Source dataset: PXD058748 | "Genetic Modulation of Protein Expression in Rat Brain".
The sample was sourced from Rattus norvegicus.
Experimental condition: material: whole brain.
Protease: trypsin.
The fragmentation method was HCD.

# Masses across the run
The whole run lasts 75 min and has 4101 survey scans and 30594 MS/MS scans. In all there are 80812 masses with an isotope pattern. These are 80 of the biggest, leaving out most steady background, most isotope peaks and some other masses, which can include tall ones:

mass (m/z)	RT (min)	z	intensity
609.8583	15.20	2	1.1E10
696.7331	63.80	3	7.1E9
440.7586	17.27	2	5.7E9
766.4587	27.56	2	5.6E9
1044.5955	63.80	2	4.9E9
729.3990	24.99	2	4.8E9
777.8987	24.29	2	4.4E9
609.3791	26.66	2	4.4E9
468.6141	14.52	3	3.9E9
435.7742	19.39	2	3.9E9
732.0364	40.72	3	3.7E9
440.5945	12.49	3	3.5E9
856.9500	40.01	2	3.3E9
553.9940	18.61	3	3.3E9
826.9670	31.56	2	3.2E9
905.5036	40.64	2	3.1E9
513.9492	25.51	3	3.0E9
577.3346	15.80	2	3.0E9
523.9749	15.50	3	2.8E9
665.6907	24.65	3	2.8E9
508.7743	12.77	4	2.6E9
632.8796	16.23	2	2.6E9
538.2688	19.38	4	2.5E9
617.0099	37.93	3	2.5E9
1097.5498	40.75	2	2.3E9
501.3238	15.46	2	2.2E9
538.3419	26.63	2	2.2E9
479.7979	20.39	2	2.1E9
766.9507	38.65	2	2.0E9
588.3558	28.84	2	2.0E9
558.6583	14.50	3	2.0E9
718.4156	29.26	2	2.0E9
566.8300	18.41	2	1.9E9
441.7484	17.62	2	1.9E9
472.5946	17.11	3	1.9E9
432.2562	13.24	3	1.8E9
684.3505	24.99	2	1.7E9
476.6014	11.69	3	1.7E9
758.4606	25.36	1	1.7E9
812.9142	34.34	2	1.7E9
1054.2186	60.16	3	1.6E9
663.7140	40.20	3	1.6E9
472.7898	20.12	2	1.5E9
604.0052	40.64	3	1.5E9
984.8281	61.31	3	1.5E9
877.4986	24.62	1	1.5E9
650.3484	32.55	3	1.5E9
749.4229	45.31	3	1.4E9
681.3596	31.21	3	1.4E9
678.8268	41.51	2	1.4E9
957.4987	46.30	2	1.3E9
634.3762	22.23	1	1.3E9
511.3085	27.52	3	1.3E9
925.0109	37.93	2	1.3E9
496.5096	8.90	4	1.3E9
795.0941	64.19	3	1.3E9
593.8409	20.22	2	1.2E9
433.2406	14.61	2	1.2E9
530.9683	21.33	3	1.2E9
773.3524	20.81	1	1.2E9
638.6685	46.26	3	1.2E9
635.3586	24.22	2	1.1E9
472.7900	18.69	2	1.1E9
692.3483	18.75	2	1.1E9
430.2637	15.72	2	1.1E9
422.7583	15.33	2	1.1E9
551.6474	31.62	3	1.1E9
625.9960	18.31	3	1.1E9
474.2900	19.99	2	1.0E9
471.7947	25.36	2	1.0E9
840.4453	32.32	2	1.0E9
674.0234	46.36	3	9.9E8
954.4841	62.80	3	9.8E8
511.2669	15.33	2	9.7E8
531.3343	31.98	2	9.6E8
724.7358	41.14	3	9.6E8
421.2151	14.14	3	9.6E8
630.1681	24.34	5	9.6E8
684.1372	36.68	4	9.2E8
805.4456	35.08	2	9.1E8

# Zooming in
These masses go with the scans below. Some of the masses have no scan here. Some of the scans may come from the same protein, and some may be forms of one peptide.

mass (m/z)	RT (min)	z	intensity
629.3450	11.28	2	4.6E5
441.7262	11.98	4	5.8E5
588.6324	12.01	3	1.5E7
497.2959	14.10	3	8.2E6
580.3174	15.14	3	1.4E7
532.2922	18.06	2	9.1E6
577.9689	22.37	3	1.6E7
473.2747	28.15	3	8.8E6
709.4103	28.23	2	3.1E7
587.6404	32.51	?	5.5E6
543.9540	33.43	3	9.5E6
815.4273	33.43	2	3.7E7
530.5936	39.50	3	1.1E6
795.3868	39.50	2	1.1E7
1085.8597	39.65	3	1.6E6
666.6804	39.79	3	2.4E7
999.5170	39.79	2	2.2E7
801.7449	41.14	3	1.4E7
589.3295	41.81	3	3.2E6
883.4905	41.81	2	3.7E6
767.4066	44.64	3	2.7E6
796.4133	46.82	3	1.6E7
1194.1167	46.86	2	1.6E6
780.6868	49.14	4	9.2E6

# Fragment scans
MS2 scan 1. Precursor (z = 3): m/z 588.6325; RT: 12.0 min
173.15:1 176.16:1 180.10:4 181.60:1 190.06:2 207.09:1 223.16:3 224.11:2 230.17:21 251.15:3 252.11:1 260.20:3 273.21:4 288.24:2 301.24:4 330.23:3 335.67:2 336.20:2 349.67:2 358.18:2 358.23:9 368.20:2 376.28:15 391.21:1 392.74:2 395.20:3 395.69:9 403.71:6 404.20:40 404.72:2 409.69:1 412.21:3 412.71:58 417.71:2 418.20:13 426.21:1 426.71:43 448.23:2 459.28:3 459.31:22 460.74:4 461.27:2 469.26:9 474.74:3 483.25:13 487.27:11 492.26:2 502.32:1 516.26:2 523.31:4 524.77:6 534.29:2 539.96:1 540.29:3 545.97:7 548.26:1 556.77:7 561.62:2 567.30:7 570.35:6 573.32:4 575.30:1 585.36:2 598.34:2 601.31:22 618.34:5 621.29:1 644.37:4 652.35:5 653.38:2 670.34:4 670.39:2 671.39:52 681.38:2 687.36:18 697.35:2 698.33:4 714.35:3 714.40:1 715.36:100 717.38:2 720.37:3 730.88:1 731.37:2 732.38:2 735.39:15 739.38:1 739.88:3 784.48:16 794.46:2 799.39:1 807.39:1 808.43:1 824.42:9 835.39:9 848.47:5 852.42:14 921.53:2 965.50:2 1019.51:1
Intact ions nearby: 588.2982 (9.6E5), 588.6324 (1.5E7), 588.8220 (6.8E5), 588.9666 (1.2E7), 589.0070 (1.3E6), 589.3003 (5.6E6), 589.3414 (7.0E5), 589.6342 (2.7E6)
Fragment assignments: {"y1": 376.28, "y2": 523.31, "y3": 652.35, "y4": 799.39, "b1": 358.23, "b2": 487.27, "b3": 601.31, "b4": 715.36, "b5": 852.42, "b5^2": 426.71, "b6": 965.50, "b6^2": 483.25, "b7^2": 556.77, "b8^2": 621.29, "y2-CH4SO": 459.31, "y4-CH4SO": 735.39, "y5-CH4SO": 848.47, "y6-H2O^2": 516.26, "b2-H2O": 469.26, "b4-H2O": 697.35, "b4-NH3": 698.33, "b5-NH3": 835.39, "b5-H2O^2": 417.71, "b5-NH3^2": 418.20, "b6-NH3^2": 474.74, "b7-NH3^2": 548.26, "a1": 330.23, "a2": 459.28, "a3": 573.32, "a4": 687.36, "a5": 824.42, "parent-CH4SO^3": 567.30, "int HL-CO": 223.16, "int NH-CO": 224.11, "int HL": 251.15, "int NH": 252.11, "cleaved tag": 230.17}
Likeliest peptide: (+229.16)-QENNHLM(+15.99)EM(+15.99)K(+229.16)
Posterior probability: 0.99
Source protein: Rho-associated protein kinase 2 (Rock2, Q62868)

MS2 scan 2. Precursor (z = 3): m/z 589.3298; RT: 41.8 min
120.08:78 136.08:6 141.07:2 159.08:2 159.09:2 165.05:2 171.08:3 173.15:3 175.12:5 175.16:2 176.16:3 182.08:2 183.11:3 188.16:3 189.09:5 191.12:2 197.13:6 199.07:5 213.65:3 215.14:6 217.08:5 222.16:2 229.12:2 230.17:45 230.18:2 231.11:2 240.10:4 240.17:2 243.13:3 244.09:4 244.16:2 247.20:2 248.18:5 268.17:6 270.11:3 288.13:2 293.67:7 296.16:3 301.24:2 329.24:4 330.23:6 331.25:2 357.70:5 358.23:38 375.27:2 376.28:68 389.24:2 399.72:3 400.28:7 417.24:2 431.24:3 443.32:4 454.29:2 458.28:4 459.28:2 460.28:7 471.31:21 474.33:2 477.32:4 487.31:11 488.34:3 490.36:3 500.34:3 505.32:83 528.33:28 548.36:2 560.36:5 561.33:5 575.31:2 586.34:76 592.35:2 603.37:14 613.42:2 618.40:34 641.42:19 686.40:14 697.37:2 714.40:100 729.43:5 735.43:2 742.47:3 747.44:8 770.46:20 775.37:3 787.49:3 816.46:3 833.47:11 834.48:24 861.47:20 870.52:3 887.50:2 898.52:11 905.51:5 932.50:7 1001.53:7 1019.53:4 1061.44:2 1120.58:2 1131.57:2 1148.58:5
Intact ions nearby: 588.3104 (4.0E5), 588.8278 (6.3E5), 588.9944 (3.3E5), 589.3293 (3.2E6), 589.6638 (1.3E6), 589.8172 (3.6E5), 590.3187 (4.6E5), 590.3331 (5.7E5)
Fragment assignments: {"y1": 376.28, "y2": 505.32, "y3": 618.40, "y4": 747.44, "y5": 834.48, "y6": 905.51, "b1": 358.23, "b2": 471.31, "b3": 586.34, "b4": 714.40, "b5": 861.47, "b6": 932.50, "b7": 1019.53, "b8": 1148.58, "y2-H2O": 487.31, "y2-H2O^2": 244.16, "y4-H2O": 729.43, "y5-H2O": 816.46, "y6-H2O": 887.50, "b2-NH3": 454.29, "b4-NH3": 697.37, "b7-H2O": 1001.53, "a1": 330.23, "a2": 443.32, "a4": 686.40, "a5": 833.47, "a8": 1120.58, "int AS-H2O": 141.07, "int AS": 159.08, "int SE-CO": 189.09, "int SE-H2O": 199.07, "int EI-CO": 215.14, "int SE": 217.08, "int ID": 229.12, "int EI": 243.13, "int DQ": 244.09, "immonium F": 120.08, "cleaved tag": 230.17}
Likeliest peptide: (+229.16)-QIDQFASEIEK(+229.16)
Posterior probability: 0.99
Source protein: Dehydrogenase/reductase SDR family member 6 (Bdh2, D4A1J4)

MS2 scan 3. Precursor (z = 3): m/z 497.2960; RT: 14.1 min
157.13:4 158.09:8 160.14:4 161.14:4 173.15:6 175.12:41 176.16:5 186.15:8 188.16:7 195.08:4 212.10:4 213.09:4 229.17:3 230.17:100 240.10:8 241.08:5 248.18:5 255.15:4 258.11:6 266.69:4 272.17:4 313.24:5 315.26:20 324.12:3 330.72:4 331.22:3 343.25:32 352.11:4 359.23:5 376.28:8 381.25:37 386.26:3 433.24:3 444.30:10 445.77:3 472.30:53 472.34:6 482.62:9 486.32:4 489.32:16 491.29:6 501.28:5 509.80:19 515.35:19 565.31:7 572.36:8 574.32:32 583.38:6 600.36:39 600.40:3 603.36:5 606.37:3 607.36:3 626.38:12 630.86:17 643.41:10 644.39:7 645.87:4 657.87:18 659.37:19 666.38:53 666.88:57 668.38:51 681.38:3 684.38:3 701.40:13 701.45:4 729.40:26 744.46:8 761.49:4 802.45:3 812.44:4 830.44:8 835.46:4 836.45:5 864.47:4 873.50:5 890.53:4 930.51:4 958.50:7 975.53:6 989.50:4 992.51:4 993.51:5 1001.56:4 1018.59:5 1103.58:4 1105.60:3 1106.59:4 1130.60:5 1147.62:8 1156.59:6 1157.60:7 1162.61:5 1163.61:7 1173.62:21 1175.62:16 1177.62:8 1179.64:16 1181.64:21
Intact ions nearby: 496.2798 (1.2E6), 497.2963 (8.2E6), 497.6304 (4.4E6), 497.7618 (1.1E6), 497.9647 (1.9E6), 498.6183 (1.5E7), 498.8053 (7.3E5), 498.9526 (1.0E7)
Fragment assignments: {"y1": 175.12, "y2^2": 266.69, "y3^2": 330.72, "y4": 761.49, "y4^2": 381.25, "y5": 890.53, "y5^2": 445.77, "y6": 1018.59, "y6^2": 509.80, "y7": 1147.62, "y7^2": 574.32, "b1": 343.25, "b2": 472.30, "b3": 600.36, "b4": 729.40, "b5": 830.44, "b6": 958.50, "y1-NH3": 158.09, "y2-NH3": 515.35, "y3-NH3": 643.41, "y4-NH3": 744.46, "y5-NH3": 873.50, "y6-NH3": 1001.56, "y6-NH3^2": 501.28, "y7-NH3": 1130.60, "y7-H2O^2": 565.31, "b5-H2O": 812.44, "a1": 315.26, "a2": 444.30, "a3": 572.36, "a4": 701.40, "a5": 802.45, "a6": 930.51, "parent-H2O^3": 491.29, "cleaved tag": 230.17}
Likeliest peptide: (+229.16)-IEQETQK(+229.16)R
Posterior probability: 0.99
Source protein: Rho-associated protein kinase 2 (Rock2, Q62868)

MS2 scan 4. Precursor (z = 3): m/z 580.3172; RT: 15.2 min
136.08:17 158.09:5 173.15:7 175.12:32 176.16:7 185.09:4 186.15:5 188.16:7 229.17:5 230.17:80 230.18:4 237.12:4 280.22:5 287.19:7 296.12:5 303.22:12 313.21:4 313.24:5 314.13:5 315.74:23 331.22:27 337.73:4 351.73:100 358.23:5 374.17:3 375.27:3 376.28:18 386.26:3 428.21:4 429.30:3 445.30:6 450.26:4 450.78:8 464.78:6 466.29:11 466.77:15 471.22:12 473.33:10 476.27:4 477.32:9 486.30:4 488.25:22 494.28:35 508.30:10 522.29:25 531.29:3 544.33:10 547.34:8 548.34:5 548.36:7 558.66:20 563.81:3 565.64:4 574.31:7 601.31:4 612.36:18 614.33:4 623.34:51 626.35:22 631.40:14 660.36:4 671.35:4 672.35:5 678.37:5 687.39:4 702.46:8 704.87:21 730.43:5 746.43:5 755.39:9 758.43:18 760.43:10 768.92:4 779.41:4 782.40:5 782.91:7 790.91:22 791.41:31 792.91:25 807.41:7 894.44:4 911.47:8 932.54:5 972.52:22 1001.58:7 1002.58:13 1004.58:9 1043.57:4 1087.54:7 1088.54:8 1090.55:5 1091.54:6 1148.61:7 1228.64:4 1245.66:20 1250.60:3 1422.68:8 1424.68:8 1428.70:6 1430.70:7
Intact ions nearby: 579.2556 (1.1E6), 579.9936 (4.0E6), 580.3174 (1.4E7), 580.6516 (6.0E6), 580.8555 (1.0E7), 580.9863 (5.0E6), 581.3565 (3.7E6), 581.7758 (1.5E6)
Fragment assignments: {"y1": 175.12, "y4": 488.25, "y6": 932.54, "y6^2": 466.77, "y7^2": 531.29, "y8": 1148.61, "y9": 1245.66, "y9^2": 623.34, "y10^2": 704.87, "b1": 331.22, "b2": 494.28, "b4": 678.37, "b5": 807.41, "b6": 894.44, "b7^2": 626.35, "y1-NH3": 158.09, "y3-NH3": 374.17, "y4-NH3": 471.22, "y7-H2O": 1043.57, "y7-H2O^2": 522.29, "y9-NH3": 1228.64, "y9-H2O^2": 614.33, "b2-H2O": 476.27, "b4-H2O": 660.36, "a1": 303.22, "a2": 466.29, "a5": 779.41, "parent-H2O^3": 574.31, "int PSE-H2O": 296.12, "int PSE": 314.13, "int PSESK(+229.16)": 758.43, "immonium Y": 136.08, "cleaved tag": 230.17}
Likeliest peptide: (+229.16)-TYPSESK(+229.16)PSER
Posterior probability: 0.99
Source protein: Secretogranin-3 (Scg3, F1M7L6)

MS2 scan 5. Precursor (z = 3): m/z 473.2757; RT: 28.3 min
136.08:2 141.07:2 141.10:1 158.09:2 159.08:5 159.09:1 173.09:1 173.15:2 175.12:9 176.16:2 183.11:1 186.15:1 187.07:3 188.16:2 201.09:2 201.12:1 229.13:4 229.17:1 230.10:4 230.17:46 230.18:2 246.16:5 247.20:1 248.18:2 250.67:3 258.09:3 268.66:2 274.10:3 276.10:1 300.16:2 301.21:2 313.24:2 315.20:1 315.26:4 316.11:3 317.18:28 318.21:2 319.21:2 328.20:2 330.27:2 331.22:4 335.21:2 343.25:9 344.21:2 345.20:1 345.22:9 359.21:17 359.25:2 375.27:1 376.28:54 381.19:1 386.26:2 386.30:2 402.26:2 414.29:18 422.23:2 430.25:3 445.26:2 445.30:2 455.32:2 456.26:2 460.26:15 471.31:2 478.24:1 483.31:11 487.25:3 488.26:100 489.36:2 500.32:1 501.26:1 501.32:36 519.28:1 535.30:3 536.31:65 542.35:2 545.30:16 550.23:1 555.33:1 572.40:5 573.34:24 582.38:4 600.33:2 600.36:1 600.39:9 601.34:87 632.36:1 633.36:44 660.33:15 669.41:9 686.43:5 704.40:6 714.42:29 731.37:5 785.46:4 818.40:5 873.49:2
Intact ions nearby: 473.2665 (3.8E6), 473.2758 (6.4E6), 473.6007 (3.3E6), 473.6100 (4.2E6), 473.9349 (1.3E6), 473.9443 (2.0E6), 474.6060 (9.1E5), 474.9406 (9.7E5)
Fragment assignments: {"y1": 376.28, "y2": 536.31, "y2^2": 268.66, "y3": 633.36, "y3^2": 317.18, "y4": 704.40, "b1": 359.21, "b2": 488.26, "b3": 601.34, "b4": 714.42, "b5": 785.46, "y1-NH3": 359.25, "y2-NH3": 519.28, "a1": 331.22, "a2": 460.26, "a3": 573.34, "a4": 686.43, "int PC(+57.02)-CO": 230.10, "int PC(+57.02)": 258.09, "cleaved tag": 230.17}
Likeliest peptide: (+229.16)-EEIIAPC(+57.02)K(+229.16)
Posterior probability: 0.99
Source protein: Rho-associated protein kinase 2 (Rock2, Q62868)

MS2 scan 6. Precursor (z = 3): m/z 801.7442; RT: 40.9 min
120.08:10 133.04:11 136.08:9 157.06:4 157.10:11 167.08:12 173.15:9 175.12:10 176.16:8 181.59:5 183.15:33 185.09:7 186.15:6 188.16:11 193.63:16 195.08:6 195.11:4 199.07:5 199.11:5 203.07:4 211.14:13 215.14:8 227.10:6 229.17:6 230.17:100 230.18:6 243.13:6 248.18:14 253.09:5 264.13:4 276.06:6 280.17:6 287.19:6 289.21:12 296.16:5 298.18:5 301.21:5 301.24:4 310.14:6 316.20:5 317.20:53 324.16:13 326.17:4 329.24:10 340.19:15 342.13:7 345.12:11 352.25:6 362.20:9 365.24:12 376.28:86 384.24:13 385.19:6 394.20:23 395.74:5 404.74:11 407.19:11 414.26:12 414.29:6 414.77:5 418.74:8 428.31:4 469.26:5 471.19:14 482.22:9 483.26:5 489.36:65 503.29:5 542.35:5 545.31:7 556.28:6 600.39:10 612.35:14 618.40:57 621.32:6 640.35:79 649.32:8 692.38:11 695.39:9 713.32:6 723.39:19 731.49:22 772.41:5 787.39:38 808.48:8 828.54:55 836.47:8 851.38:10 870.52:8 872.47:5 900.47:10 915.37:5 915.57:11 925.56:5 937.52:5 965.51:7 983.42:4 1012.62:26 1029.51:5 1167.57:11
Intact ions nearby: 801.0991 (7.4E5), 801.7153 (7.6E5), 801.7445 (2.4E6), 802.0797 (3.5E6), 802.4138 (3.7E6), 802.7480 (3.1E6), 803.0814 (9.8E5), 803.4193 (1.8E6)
Fragment assignments: {"y1": 376.28, "y2": 489.36, "y3": 618.40, "y4": 731.49, "y5": 828.54, "y5^2": 414.77, "y6": 915.57, "y7": 1012.62, "b1": 317.20, "b2": 414.26, "b4": 640.35, "b5": 787.39, "b6": 900.47, "b7": 1029.51, "y3-H2O": 600.39, "b5-CH4SO": 723.39, "b6-CH4SO": 836.47, "b7-CH4SO": 965.51, "b9-CH4SO": 1167.57, "a1": 289.21, "a4": 612.35, "a6": 872.47, "int PS-CO": 157.10, "int PS-H2O": 167.08, "int PL-CO": 183.15, "int PS": 185.09, "int PP": 195.11, "int PE-CO": 199.11, "int SD": 203.07, "int PL": 211.14, "int LE-CO": 215.14, "int PE": 227.10, "int LE": 243.13, "int DC(+57.02)": 276.06, "int SPL-H2O": 280.17, "int SPL": 298.18, "int PPE": 324.16, "int PLE": 340.19, "int C(+57.02)PS": 345.12, "int PPEM(+15.99)": 471.19, "int PPEM(+15.99)LE": 713.32, "immonium C(cam)": 133.04, "cleaved tag": 230.17}
Likeliest peptide: (+229.16)-SPPEM(+15.99)LESDC(+57.02)PSPLELK(+229.16)
Posterior probability: 0.99
Source protein: Dual specificity calcium/calmodulin-dependent 3',5'-cyclic nucleotide phosphodiesterase 1B (Pde1b, Q01066)

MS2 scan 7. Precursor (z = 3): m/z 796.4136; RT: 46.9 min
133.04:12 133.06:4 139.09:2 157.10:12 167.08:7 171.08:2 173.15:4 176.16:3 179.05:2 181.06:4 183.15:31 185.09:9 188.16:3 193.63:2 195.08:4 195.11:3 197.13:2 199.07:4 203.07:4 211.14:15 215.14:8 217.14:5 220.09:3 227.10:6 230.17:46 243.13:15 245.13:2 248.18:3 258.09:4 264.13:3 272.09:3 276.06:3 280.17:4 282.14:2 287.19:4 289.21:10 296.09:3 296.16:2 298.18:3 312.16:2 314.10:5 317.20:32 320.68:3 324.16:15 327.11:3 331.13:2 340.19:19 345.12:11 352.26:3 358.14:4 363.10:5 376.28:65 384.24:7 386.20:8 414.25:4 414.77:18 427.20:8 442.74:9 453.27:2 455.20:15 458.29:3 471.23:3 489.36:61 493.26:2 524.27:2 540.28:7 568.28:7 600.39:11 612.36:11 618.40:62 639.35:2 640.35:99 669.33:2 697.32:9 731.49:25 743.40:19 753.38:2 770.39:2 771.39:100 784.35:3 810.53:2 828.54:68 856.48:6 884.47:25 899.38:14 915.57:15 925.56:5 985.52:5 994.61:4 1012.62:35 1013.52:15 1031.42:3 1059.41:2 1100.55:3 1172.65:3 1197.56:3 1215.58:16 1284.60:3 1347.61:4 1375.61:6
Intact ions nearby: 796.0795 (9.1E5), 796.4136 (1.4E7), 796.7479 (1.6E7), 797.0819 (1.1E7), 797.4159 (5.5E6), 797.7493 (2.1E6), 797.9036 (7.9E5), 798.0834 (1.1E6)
Relative to scan 6, this peptide measures about 15.99 Da lighter. Shared peaks include scan 6's y1, y2, y3, y4, y5, y5^2, y6 and y7. Shifted by that mass: scan 6's b5 to 771.39, b6 to 884.47, b7 to 1013.52.
Fragment assignments: {"y1": 376.28, "y2": 489.36, "y3": 618.40, "y4": 731.49, "y5": 828.54, "y5^2": 414.77, "y6": 915.57, "y6^2": 458.29, "y7": 1012.62, "y8": 1172.65, "b1": 317.20, "b2": 414.25, "b4": 640.35, "b5": 771.39, "b6": 884.47, "b7": 1013.52, "b8": 1100.55, "b9": 1215.58, "b10": 1375.61, "y3-H2O": 600.39, "y5-H2O": 810.53, "y7-H2O": 994.61, "b5-H2O": 753.38, "b9-H2O": 1197.56, "a1": 289.21, "a4": 612.36, "a5": 743.40, "a6": 856.48, "a7": 985.52, "a10": 1347.61, "int PS-CO": 157.10, "int PS-H2O": 167.08, "int PL-CO": 183.15, "int PS": 185.09, "int PP": 195.11, "int SD": 203.07, "int PL": 211.14, "int LE-CO": 215.14, "int ML-CO": 217.14, "int PE": 227.10, "int LE": 243.13, "int ML": 245.13, "int C(+57.02)P": 258.09, "int PSP-H2O": 264.13, "int DC(+57.02)": 276.06, "int SPL-H2O": 280.17, "int PSP": 282.14, "int SPL": 298.18, "int PPE": 324.16, "int C(+57.02)PS-H2O": 327.11, "int PLE": 340.19, "int C(+57.02)PS": 345.12, "int PEM": 358.14, "int SDC(+57.02)": 363.10, "int PLEL": 453.27, "int PPEM": 455.20, "int PEML": 471.23, "int PSPLE": 524.27, "int PPEML": 568.28, "int PPEMLE": 697.32, "immonium C(cam)": 133.04, "cleaved tag": 230.17}
Likeliest peptide: (+229.16)-SPPEMLESDC(+57.02)PSPLELK(+229.16)
Posterior probability: 0.99
Source protein: Dual specificity calcium/calmodulin-dependent 3',5'-cyclic nucleotide phosphodiesterase 1B (Pde1b, Q01066)

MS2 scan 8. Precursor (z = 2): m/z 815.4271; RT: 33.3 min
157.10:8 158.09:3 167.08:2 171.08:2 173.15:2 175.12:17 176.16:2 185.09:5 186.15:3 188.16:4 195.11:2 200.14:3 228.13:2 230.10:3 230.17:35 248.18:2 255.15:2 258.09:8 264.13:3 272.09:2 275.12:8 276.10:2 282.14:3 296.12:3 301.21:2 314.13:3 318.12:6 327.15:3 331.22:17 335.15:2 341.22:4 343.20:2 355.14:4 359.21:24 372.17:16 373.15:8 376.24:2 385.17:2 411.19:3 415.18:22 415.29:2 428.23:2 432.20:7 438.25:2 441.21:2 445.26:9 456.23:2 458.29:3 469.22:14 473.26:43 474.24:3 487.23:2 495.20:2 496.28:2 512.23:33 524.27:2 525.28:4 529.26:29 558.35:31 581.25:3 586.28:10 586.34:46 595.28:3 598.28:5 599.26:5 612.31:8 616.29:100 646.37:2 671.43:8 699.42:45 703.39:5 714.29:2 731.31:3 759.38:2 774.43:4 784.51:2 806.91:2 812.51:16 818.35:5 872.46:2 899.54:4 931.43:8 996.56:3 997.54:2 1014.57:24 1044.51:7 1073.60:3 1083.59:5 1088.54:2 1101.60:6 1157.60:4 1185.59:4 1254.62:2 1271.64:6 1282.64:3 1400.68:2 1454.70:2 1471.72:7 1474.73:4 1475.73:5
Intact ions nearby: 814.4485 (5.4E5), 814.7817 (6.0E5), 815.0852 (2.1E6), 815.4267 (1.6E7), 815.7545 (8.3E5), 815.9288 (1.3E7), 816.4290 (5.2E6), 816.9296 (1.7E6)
Fragment assignments: {"y1": 175.12, "y2": 335.15, "y3": 432.20, "y4": 529.26, "y5": 616.29, "y6": 731.31, "y7": 818.35, "y8": 931.43, "y9": 1044.51, "y10": 1157.60, "y11": 1271.64, "b1": 359.21, "b2": 473.26, "b3": 586.34, "b4": 699.42, "b5": 812.51, "b6": 899.54, "b7": 1014.57, "b8": 1101.60, "y1-NH3": 158.09, "y2-NH3": 318.12, "y3-NH3": 415.18, "y4-NH3": 512.23, "y5-H2O": 598.28, "y5-NH3": 599.26, "y6-NH3": 714.29, "y11-NH3": 1254.62, "b2-NH3": 456.23, "b7-H2O": 996.56, "b7-NH3": 997.54, "b8-H2O": 1083.59, "a1": 331.22, "a2": 445.26, "a3": 558.35, "a4": 671.43, "a5": 784.51, "a8": 1073.60, "parent-NH3^2": 806.91, "int SP-CO": 157.10, "int SP-H2O": 167.08, "int SP": 185.09, "int PP": 195.11, "int NL-CO": 200.14, "int NL": 228.13, "int PC(+57.02)-CO": 230.10, "int PC(+57.02)": 258.09, "int SPP-H2O": 264.13, "int SPP": 282.14, "int NLL": 341.22, "int PPC(+57.02)": 355.14, "cleaved tag": 230.17}
Likeliest peptide: (+229.16)-ENLLLSDSPPC(+57.02)R
Posterior probability: 0.99
Source protein: Rho-associated protein kinase 2 (Rock2, Q62868)

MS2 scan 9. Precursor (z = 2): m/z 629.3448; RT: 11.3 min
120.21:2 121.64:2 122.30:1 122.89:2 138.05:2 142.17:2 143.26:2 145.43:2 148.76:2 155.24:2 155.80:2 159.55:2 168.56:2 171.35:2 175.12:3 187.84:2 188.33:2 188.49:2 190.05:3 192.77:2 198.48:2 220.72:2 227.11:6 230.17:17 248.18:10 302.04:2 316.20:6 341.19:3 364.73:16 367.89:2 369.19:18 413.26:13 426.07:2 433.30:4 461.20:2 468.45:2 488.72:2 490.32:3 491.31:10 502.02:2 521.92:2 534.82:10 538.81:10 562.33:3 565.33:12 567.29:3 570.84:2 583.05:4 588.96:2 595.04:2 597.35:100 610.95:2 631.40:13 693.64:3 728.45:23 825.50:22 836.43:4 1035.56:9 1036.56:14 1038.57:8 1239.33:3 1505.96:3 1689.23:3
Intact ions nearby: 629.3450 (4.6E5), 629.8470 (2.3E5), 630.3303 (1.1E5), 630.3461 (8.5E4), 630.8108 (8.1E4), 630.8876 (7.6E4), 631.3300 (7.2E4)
Fragment assignments: {"y2": 433.30, "y4": 631.40, "y4^2": 316.20, "y5": 728.45, "y5^2": 364.73, "y6": 825.50, "y6^2": 413.26, "y7^2": 491.31, "y8^2": 534.82, "b1": 190.05, "b3-CH4SO": 369.19, "parent-CH4SO^2": 597.35, "int SRP": 341.19, "cleaved tag": 230.17}
Likeliest peptide: (+42.01)-M(+15.99)SRPPPTGK(+229.16)
Posterior probability: 0.98
Source protein: Rho-associated protein kinase 2 (Rock2, Q62868)

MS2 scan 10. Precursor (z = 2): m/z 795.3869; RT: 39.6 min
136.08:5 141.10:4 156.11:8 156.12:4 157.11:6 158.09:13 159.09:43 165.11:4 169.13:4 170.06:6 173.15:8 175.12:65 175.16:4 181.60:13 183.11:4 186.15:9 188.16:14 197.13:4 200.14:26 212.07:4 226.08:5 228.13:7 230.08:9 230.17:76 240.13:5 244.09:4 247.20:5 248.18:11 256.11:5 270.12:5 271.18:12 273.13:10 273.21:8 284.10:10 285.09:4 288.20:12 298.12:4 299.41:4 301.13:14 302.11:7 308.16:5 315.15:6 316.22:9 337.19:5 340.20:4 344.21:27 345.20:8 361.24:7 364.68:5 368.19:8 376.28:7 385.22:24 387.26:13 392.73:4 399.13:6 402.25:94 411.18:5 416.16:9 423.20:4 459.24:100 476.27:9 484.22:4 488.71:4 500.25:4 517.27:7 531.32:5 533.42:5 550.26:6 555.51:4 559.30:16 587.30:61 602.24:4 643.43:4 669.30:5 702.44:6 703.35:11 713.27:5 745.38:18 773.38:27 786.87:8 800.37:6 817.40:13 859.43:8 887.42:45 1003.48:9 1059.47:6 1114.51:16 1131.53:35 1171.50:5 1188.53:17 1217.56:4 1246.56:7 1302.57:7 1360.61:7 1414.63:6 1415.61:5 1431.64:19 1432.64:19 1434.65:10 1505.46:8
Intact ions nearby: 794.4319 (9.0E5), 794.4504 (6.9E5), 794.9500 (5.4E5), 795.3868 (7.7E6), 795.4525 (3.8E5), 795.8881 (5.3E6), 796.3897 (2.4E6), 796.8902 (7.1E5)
Fragment assignments: {"y1": 175.12, "y2": 288.20, "y3": 402.25, "y4": 517.27, "y5": 703.35, "y6": 817.40, "y7": 1003.48, "y8": 1131.53, "y9": 1246.56, "b1": 344.21, "b2": 459.24, "b3": 587.30, "b4": 773.38, "b5": 887.42, "b7": 1188.53, "b8": 1302.57, "y1-H2O": 157.11, "y1-NH3": 158.09, "y2-NH3": 271.18, "y3-NH3": 385.22, "y4-NH3": 500.25, "y6-NH3": 800.37, "y8-NH3": 1114.51, "b7-NH3": 1171.50, "a1": 316.22, "a3": 559.30, "a4": 745.38, "a5": 859.43, "parent-NH3^2": 786.87, "int NI-CO": 200.14, "int NI": 228.13, "int DN": 230.08, "int DQ": 244.09, "int WN-CO": 273.13, "int WN": 301.13, "int WD": 302.11, "int QW": 315.15, "int NWD": 416.16, "int WNWD": 602.24, "immonium W": 159.09, "cleaved tag": 230.17}
Likeliest peptide: (+229.16)-NDQWNWDNIR
Posterior probability: 0.99
Source protein: Rho-associated protein kinase 2 (Rock2, Q62868)

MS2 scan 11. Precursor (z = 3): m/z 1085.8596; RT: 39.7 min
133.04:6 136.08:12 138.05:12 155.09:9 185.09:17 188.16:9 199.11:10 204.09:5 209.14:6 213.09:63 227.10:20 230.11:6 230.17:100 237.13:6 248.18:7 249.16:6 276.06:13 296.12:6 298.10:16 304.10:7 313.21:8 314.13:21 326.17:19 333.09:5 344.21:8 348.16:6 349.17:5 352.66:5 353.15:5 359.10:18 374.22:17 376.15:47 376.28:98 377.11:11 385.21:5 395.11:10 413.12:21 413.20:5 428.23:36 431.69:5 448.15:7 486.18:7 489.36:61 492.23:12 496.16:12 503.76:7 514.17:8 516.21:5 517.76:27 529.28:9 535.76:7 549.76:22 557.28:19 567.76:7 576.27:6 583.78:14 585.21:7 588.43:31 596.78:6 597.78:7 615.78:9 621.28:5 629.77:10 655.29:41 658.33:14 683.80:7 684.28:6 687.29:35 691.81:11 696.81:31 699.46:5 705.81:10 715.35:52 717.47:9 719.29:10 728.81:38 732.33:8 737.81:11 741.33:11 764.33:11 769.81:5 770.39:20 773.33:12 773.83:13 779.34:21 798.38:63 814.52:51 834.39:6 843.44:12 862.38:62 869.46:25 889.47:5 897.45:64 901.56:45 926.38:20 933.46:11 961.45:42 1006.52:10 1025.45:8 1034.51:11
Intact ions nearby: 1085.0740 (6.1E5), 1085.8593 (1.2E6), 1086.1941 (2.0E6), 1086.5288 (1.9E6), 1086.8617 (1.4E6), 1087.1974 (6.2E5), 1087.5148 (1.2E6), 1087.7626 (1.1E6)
Fragment assignments: {"y1": 376.28, "y2": 489.36, "y3": 588.43, "y4": 717.47, "y5": 814.52, "y6": 901.56, "b2": 492.23, "b3": 621.28, "b5": 779.34, "b6": 926.38, "b7": 1025.45, "b10^2": 719.29, "b11^2": 769.81, "y4-H2O": 699.46, "b2-CH4SO": 428.23, "b3-CH4SO": 557.28, "b4-CH4SO": 658.33, "b5-CH4SO": 715.35, "b6-CH4SO": 862.38, "b7-CH4SO": 961.45, "int TPD-H2O": 296.12, "int TPD": 314.13, "int PEV": 326.17, "int C(+57.02)DT-H2O": 359.10, "int PDY": 376.15, "int C(+57.02)DT": 377.11, "int HC(+57.02)D": 413.12, "int SPEV": 413.20, "int C(+57.02)DTA": 448.15, "int HC(+57.02)DT": 514.17, "int PDYIS": 576.27, "immonium C(cam)": 133.04, "immonium Y": 136.08, "cleaved tag": 230.17}
Likeliest peptide: (+229.16)-M(+15.99)DETGM(+15.99)VHC(+57.02)DTAVGTPDYISPEVLK(+229.16)
Posterior probability: 0.99
Source protein: Rho-associated protein kinase 2 (Rock2, Q62868)

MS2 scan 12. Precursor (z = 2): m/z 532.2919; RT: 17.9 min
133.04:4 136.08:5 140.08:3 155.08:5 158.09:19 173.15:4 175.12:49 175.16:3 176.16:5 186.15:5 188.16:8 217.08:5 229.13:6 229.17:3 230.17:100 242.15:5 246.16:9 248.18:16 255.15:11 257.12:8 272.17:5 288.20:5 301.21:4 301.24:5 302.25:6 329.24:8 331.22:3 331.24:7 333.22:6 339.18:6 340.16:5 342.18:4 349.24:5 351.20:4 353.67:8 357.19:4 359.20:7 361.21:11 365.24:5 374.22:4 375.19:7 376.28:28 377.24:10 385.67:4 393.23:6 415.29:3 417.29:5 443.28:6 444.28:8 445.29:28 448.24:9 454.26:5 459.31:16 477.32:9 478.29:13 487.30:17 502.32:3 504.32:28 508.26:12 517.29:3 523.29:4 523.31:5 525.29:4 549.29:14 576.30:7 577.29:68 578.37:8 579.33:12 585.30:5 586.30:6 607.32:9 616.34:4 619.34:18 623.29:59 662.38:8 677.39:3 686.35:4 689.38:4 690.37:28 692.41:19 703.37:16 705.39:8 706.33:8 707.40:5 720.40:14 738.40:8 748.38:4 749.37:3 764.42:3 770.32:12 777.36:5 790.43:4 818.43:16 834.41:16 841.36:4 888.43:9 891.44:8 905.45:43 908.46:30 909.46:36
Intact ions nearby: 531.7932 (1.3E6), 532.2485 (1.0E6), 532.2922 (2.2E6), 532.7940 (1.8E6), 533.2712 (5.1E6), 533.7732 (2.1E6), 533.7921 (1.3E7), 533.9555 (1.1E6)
Fragment assignments: {"y1": 175.12, "y2": 246.16, "y3": 374.22, "y4": 487.30, "y5": 616.34, "y6": 703.37, "b1": 361.21, "b2": 448.24, "b3": 577.29, "b4": 690.37, "b5": 818.43, "y1-NH3": 158.09, "y2-NH3": 229.13, "y3-NH3": 357.19, "y6-NH3": 686.35, "a1": 333.22, "a3": 549.29, "a4": 662.38, "a5": 790.43, "parent-H2O^2": 523.29, "cleaved tag": 230.17}
Likeliest peptide: (+229.16)-MSEIQAR
Posterior probability: 0.99
Source protein: Plexin C1 (Plxnc1, A0A8I5ZKT8)

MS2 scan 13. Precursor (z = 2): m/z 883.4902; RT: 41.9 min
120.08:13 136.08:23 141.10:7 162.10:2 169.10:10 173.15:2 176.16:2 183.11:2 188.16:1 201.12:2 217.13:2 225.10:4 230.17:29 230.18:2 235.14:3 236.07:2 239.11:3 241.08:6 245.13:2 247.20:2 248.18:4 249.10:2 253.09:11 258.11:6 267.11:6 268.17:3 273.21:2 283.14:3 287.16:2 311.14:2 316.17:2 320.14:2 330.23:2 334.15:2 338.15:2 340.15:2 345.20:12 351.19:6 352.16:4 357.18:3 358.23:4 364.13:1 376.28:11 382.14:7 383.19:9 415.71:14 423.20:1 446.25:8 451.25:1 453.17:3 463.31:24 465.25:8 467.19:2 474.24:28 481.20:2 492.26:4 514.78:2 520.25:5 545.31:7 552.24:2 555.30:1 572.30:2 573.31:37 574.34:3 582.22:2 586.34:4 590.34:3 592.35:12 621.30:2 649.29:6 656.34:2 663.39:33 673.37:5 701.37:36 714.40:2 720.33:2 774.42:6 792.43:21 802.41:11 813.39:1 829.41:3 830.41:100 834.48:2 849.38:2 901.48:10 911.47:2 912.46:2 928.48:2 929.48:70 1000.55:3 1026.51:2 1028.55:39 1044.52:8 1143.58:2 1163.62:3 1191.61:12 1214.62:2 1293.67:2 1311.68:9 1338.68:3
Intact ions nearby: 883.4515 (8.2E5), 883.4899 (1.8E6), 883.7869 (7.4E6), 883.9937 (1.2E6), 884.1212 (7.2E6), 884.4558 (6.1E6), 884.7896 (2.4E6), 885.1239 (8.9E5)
Same neutral mass as scan 2, in a different charge state and at about the same time. The peaks in common include that scan's b1, b3, b4, y1 and y5.
Fragment assignments: {"y1": 376.28, "y5": 834.48, "b1": 358.23, "b3": 586.34, "b4": 714.40, "y8-NH3": 1163.62, "a1": 330.23, "immonium F": 120.08, "cleaved tag": 230.17}
Likeliest peptide: (+229.16)-QIDQFASEIEK(+229.16)
Posterior probability: 0.55
Source protein: Dehydrogenase/reductase SDR family member 6 (Bdh2, D4A1J4), if the peptide is right
Probably mixed in: (+229.16)-DEVQEVVYFPAVDHEAESK(+229.16), charge 3, m/z 883.79; its peaks: y2 463.31, b2 474.24, b3 573.31, y3 592.35, y4 663.39, b4 701.37, y5 792.43, b5 830.41, b6 929.48, b7 1028.55, y7 1044.52, y8 1143.58, b8 1191.61, y9 1214.62, y10 1311.68, b9 1338.68

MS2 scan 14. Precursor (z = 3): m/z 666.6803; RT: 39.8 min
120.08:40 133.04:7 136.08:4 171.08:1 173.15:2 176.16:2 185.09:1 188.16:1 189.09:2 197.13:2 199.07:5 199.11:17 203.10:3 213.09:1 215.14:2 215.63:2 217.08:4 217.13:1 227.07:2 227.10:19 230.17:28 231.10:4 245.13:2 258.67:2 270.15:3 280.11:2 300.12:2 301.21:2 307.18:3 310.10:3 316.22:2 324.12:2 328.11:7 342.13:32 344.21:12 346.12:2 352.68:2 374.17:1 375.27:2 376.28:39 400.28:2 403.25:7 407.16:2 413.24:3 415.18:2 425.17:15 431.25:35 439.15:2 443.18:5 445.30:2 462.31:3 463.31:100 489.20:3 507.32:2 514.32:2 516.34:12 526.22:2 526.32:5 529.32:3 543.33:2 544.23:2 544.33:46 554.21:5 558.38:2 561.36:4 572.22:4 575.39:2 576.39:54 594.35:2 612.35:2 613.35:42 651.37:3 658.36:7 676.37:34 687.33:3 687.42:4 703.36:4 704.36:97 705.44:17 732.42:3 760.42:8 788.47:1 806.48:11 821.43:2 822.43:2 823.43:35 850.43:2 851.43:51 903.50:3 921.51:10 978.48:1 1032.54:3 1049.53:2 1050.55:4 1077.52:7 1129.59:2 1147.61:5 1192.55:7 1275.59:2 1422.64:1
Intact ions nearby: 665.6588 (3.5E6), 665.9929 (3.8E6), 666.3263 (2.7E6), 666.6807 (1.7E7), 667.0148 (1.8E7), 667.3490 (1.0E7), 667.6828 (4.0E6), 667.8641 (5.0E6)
Fragment assignments: {"y1": 376.28, "y2": 463.31, "y3": 576.39, "y4": 705.44, "y5": 806.48, "y6": 921.51, "y7": 1050.55, "y8": 1147.61, "b1": 344.21, "b2": 431.25, "b3": 544.33, "b4": 704.36, "b5": 851.43, "b7": 1077.52, "b8": 1192.55, "b10": 1422.64, "y2-H2O": 445.30, "y3-H2O": 558.38, "y4-H2O": 687.42, "y5-H2O": 788.47, "y6-H2O": 903.50, "y7-H2O": 1032.54, "y8-H2O": 1129.59, "b2-H2O": 413.24, "b3-H2O": 526.32, "b4-NH3": 687.33, "b9-H2O": 1275.59, "a1": 316.22, "a2": 403.25, "a3": 516.34, "a4": 676.37, "a5": 823.43, "a7": 1049.53, "int DT-CO": 189.09, "int DT-H2O": 199.07, "int PE-CO": 199.11, "int TE-CO": 203.10, "int TE-H2O": 213.09, "int DT": 217.08, "int FP-CO": 217.13, "int PE": 227.10, "int TE": 231.10, "int FP": 245.13, "int PED-H2O": 324.12, "int EDT-H2O": 328.11, "int PED": 342.13, "int EDT": 346.12, "int FPE": 374.17, "int PEDT": 443.18, "int FPED": 489.20, "int PEDTE": 572.22, "immonium F": 120.08, "immonium C(cam)": 133.04, "cleaved tag": 230.17}
Likeliest peptide: (+229.16)-NSLC(+57.02)FPEDTEISK(+229.16)
Posterior probability: 0.99
Source protein: Rho-associated protein kinase 2 (Rock2, Q62868)

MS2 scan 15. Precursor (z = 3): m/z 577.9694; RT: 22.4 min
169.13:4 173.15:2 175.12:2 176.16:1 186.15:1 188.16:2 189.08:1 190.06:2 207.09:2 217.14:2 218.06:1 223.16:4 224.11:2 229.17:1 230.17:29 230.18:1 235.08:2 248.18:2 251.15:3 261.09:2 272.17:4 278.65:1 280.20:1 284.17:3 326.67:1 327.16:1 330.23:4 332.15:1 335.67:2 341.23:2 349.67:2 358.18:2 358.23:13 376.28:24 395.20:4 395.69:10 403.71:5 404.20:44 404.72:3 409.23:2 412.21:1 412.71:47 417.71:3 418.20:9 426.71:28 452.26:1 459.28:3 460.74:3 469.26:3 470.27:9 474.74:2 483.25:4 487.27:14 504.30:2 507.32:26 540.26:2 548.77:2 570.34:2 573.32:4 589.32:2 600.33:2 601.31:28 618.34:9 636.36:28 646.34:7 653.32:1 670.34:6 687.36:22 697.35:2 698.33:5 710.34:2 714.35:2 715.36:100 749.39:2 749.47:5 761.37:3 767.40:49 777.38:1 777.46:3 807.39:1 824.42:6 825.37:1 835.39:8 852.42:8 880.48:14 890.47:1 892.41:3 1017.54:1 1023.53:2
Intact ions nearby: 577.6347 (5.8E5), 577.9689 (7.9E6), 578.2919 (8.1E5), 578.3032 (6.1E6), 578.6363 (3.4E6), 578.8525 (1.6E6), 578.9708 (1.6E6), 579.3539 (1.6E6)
Against scan 1, the neutral mass is about 31.99 Da lighter. Shared peaks include that scan's b1, b2, b3, b4, b5, b5^2, b6^2 and y1. Shifted by that mass: scan 1's y4 to 767.40.
Fragment assignments: {"y1": 376.28, "y2": 507.32, "y3": 636.36, "y4": 767.40, "y5": 880.48, "y6": 1017.54, "b1": 358.23, "b2": 487.27, "b3": 601.31, "b4": 715.36, "b5": 852.42, "b5^2": 426.71, "b6^2": 483.25, "b7^2": 548.77, "y3-H2O": 618.34, "y4-H2O": 749.39, "b2-H2O": 469.26, "b4-H2O": 697.35, "b4-NH3": 698.33, "b5-NH3": 835.39, "b5-H2O^2": 417.71, "b5-NH3^2": 418.20, "b6-NH3^2": 474.74, "b7-NH3^2": 540.26, "a1": 330.23, "a2": 459.28, "a3": 573.32, "a4": 687.36, "a5": 824.42, "int HL-CO": 223.16, "int HL": 251.15, "int ME": 261.09, "cleaved tag": 230.17}
Likeliest peptide: (+229.16)-QENNHLMEMK(+229.16)
Posterior probability: 0.99
Source protein: Rho-associated protein kinase 2 (Rock2, Q62868)

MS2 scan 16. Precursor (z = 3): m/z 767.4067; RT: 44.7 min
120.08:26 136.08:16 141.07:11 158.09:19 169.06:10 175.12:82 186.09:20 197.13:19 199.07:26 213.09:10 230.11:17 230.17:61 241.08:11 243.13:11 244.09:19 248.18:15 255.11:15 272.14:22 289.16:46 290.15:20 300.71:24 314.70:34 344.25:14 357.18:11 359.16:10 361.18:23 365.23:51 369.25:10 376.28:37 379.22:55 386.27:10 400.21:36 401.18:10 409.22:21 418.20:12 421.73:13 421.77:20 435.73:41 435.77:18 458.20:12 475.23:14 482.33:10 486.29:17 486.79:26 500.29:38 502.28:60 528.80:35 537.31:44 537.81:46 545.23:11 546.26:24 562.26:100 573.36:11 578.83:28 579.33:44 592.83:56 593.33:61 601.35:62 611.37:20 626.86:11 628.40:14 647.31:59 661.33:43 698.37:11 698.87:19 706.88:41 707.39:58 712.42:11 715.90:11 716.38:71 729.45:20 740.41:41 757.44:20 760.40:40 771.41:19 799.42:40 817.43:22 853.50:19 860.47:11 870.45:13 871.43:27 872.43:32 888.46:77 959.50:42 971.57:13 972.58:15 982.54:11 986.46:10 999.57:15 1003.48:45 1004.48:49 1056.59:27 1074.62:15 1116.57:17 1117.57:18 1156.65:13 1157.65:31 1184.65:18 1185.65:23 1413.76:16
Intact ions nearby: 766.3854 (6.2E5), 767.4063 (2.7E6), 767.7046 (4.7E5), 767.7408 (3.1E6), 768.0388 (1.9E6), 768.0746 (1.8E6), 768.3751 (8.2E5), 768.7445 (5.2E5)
Fragment assignments: {"y1": 175.12, "y2": 289.16, "y3": 418.20, "y4": 546.26, "y5": 647.31, "y6": 760.40, "y7": 888.46, "y8": 1003.48, "y9": 1116.57, "b1": 386.27, "b3": 628.40, "b3^2": 314.70, "b4": 757.44, "b4^2": 379.22, "b5^2": 435.77, "b6": 999.57, "b6^2": 500.29, "b7": 1056.59, "b7^2": 528.80, "b8": 1184.65, "b8^2": 592.83, "b10^2": 706.88, "y1-NH3": 158.09, "y2-NH3": 272.14, "y3-NH3": 401.18, "y7-H2O": 870.45, "y7-NH3": 871.43, "y7-H2O^2": 435.73, "y8-NH3": 986.46, "b2-NH3": 482.33, "b3-NH3": 611.37, "b4-NH3": 740.41, "b5-NH3": 853.50, "b6-NH3": 982.54, "b10-NH3^2": 698.37, "a4": 729.45, "a6": 971.57, "a8": 1156.65, "int QLD": 357.18, "int TQE": 359.16, "cleaved tag": 230.17, "b8^2 iso1": 593.33, "b10^2 iso1": 707.39, "a6 iso1": 972.58, "y8 iso1": 1004.48, "y9 iso1": 1117.57, "b8 iso1": 1185.65}
Likeliest peptide: (+229.16)-RIEELEGQLDQLTQENR
Posterior probability: 0.99
Source protein: IQ motif and Sec7 domain ArfGEF 2 (Iqsec2, A0A8I6GKX8)

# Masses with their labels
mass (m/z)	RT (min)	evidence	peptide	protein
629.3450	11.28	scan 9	(+42.01)-M(+15.99)SRPPPTGK(+229.16)	Rock2
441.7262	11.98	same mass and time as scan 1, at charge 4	(+229.16)-QENNHLM(+15.99)EM(+15.99)K(+229.16)	Rock2
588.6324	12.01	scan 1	(+229.16)-QENNHLM(+15.99)EM(+15.99)K(+229.16)	Rock2
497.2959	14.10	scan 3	(+229.16)-IEQETQK(+229.16)R	Rock2
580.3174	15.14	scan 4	(+229.16)-TYPSESK(+229.16)PSER	Scg3
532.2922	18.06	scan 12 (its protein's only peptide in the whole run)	(+229.16)-MSEIQAR	Plxnc1 (rests on one peptide)
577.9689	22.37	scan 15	(+229.16)-QENNHLMEMK(+229.16)	Rock2
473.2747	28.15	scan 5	(+229.16)-EEIIAPC(+57.02)K(+229.16)	Rock2
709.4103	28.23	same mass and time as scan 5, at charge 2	(+229.16)-EEIIAPC(+57.02)K(+229.16)	Rock2
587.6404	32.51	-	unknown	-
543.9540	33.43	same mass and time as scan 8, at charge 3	(+229.16)-ENLLLSDSPPC(+57.02)R	Rock2
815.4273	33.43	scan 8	(+229.16)-ENLLLSDSPPC(+57.02)R	Rock2
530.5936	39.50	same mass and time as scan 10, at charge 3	(+229.16)-NDQWNWDNIR	Rock2
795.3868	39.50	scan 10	(+229.16)-NDQWNWDNIR	Rock2
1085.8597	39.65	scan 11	(+229.16)-M(+15.99)DETGM(+15.99)VHC(+57.02)DTAVGTPDYISPEVLK(+229.16)	Rock2
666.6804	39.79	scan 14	(+229.16)-NSLC(+57.02)FPEDTEISK(+229.16)	Rock2
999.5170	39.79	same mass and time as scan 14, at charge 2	(+229.16)-NSLC(+57.02)FPEDTEISK(+229.16)	Rock2
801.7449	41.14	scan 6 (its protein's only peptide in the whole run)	(+229.16)-SPPEM(+15.99)LESDC(+57.02)PSPLELK(+229.16)	Pde1b (rests on one peptide)
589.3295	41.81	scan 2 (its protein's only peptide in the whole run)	(+229.16)-QIDQFASEIEK(+229.16)	Bdh2 (rests on one peptide)
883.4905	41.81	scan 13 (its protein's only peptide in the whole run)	(+229.16)-QIDQFASEIEK(+229.16) (uncertain)	Bdh2, if the peptide is right (rests on one peptide)
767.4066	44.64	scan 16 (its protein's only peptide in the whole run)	(+229.16)-RIEELEGQLDQLTQENR	Iqsec2 (rests on one peptide)
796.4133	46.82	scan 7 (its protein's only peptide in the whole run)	(+229.16)-SPPEMLESDC(+57.02)PSPLELK(+229.16)	Pde1b (rests on one peptide)
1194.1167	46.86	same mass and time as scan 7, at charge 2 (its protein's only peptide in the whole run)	(+229.16)-SPPEMLESDC(+57.02)PSPLELK(+229.16)	Pde1b (rests on one peptide)
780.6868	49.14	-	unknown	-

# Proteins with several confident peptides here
- Scans 1, 3, 5, 8, 9, 10, 11, 14 and 15: 8 peptides of Rho-associated protein kinase 2 (Rock2, Q62868). These scans cover residues 1-9, 239-263, 311-323, 356-365, 418-429, 796-803, 829-838 and 1309-1316 of its 1388 residues.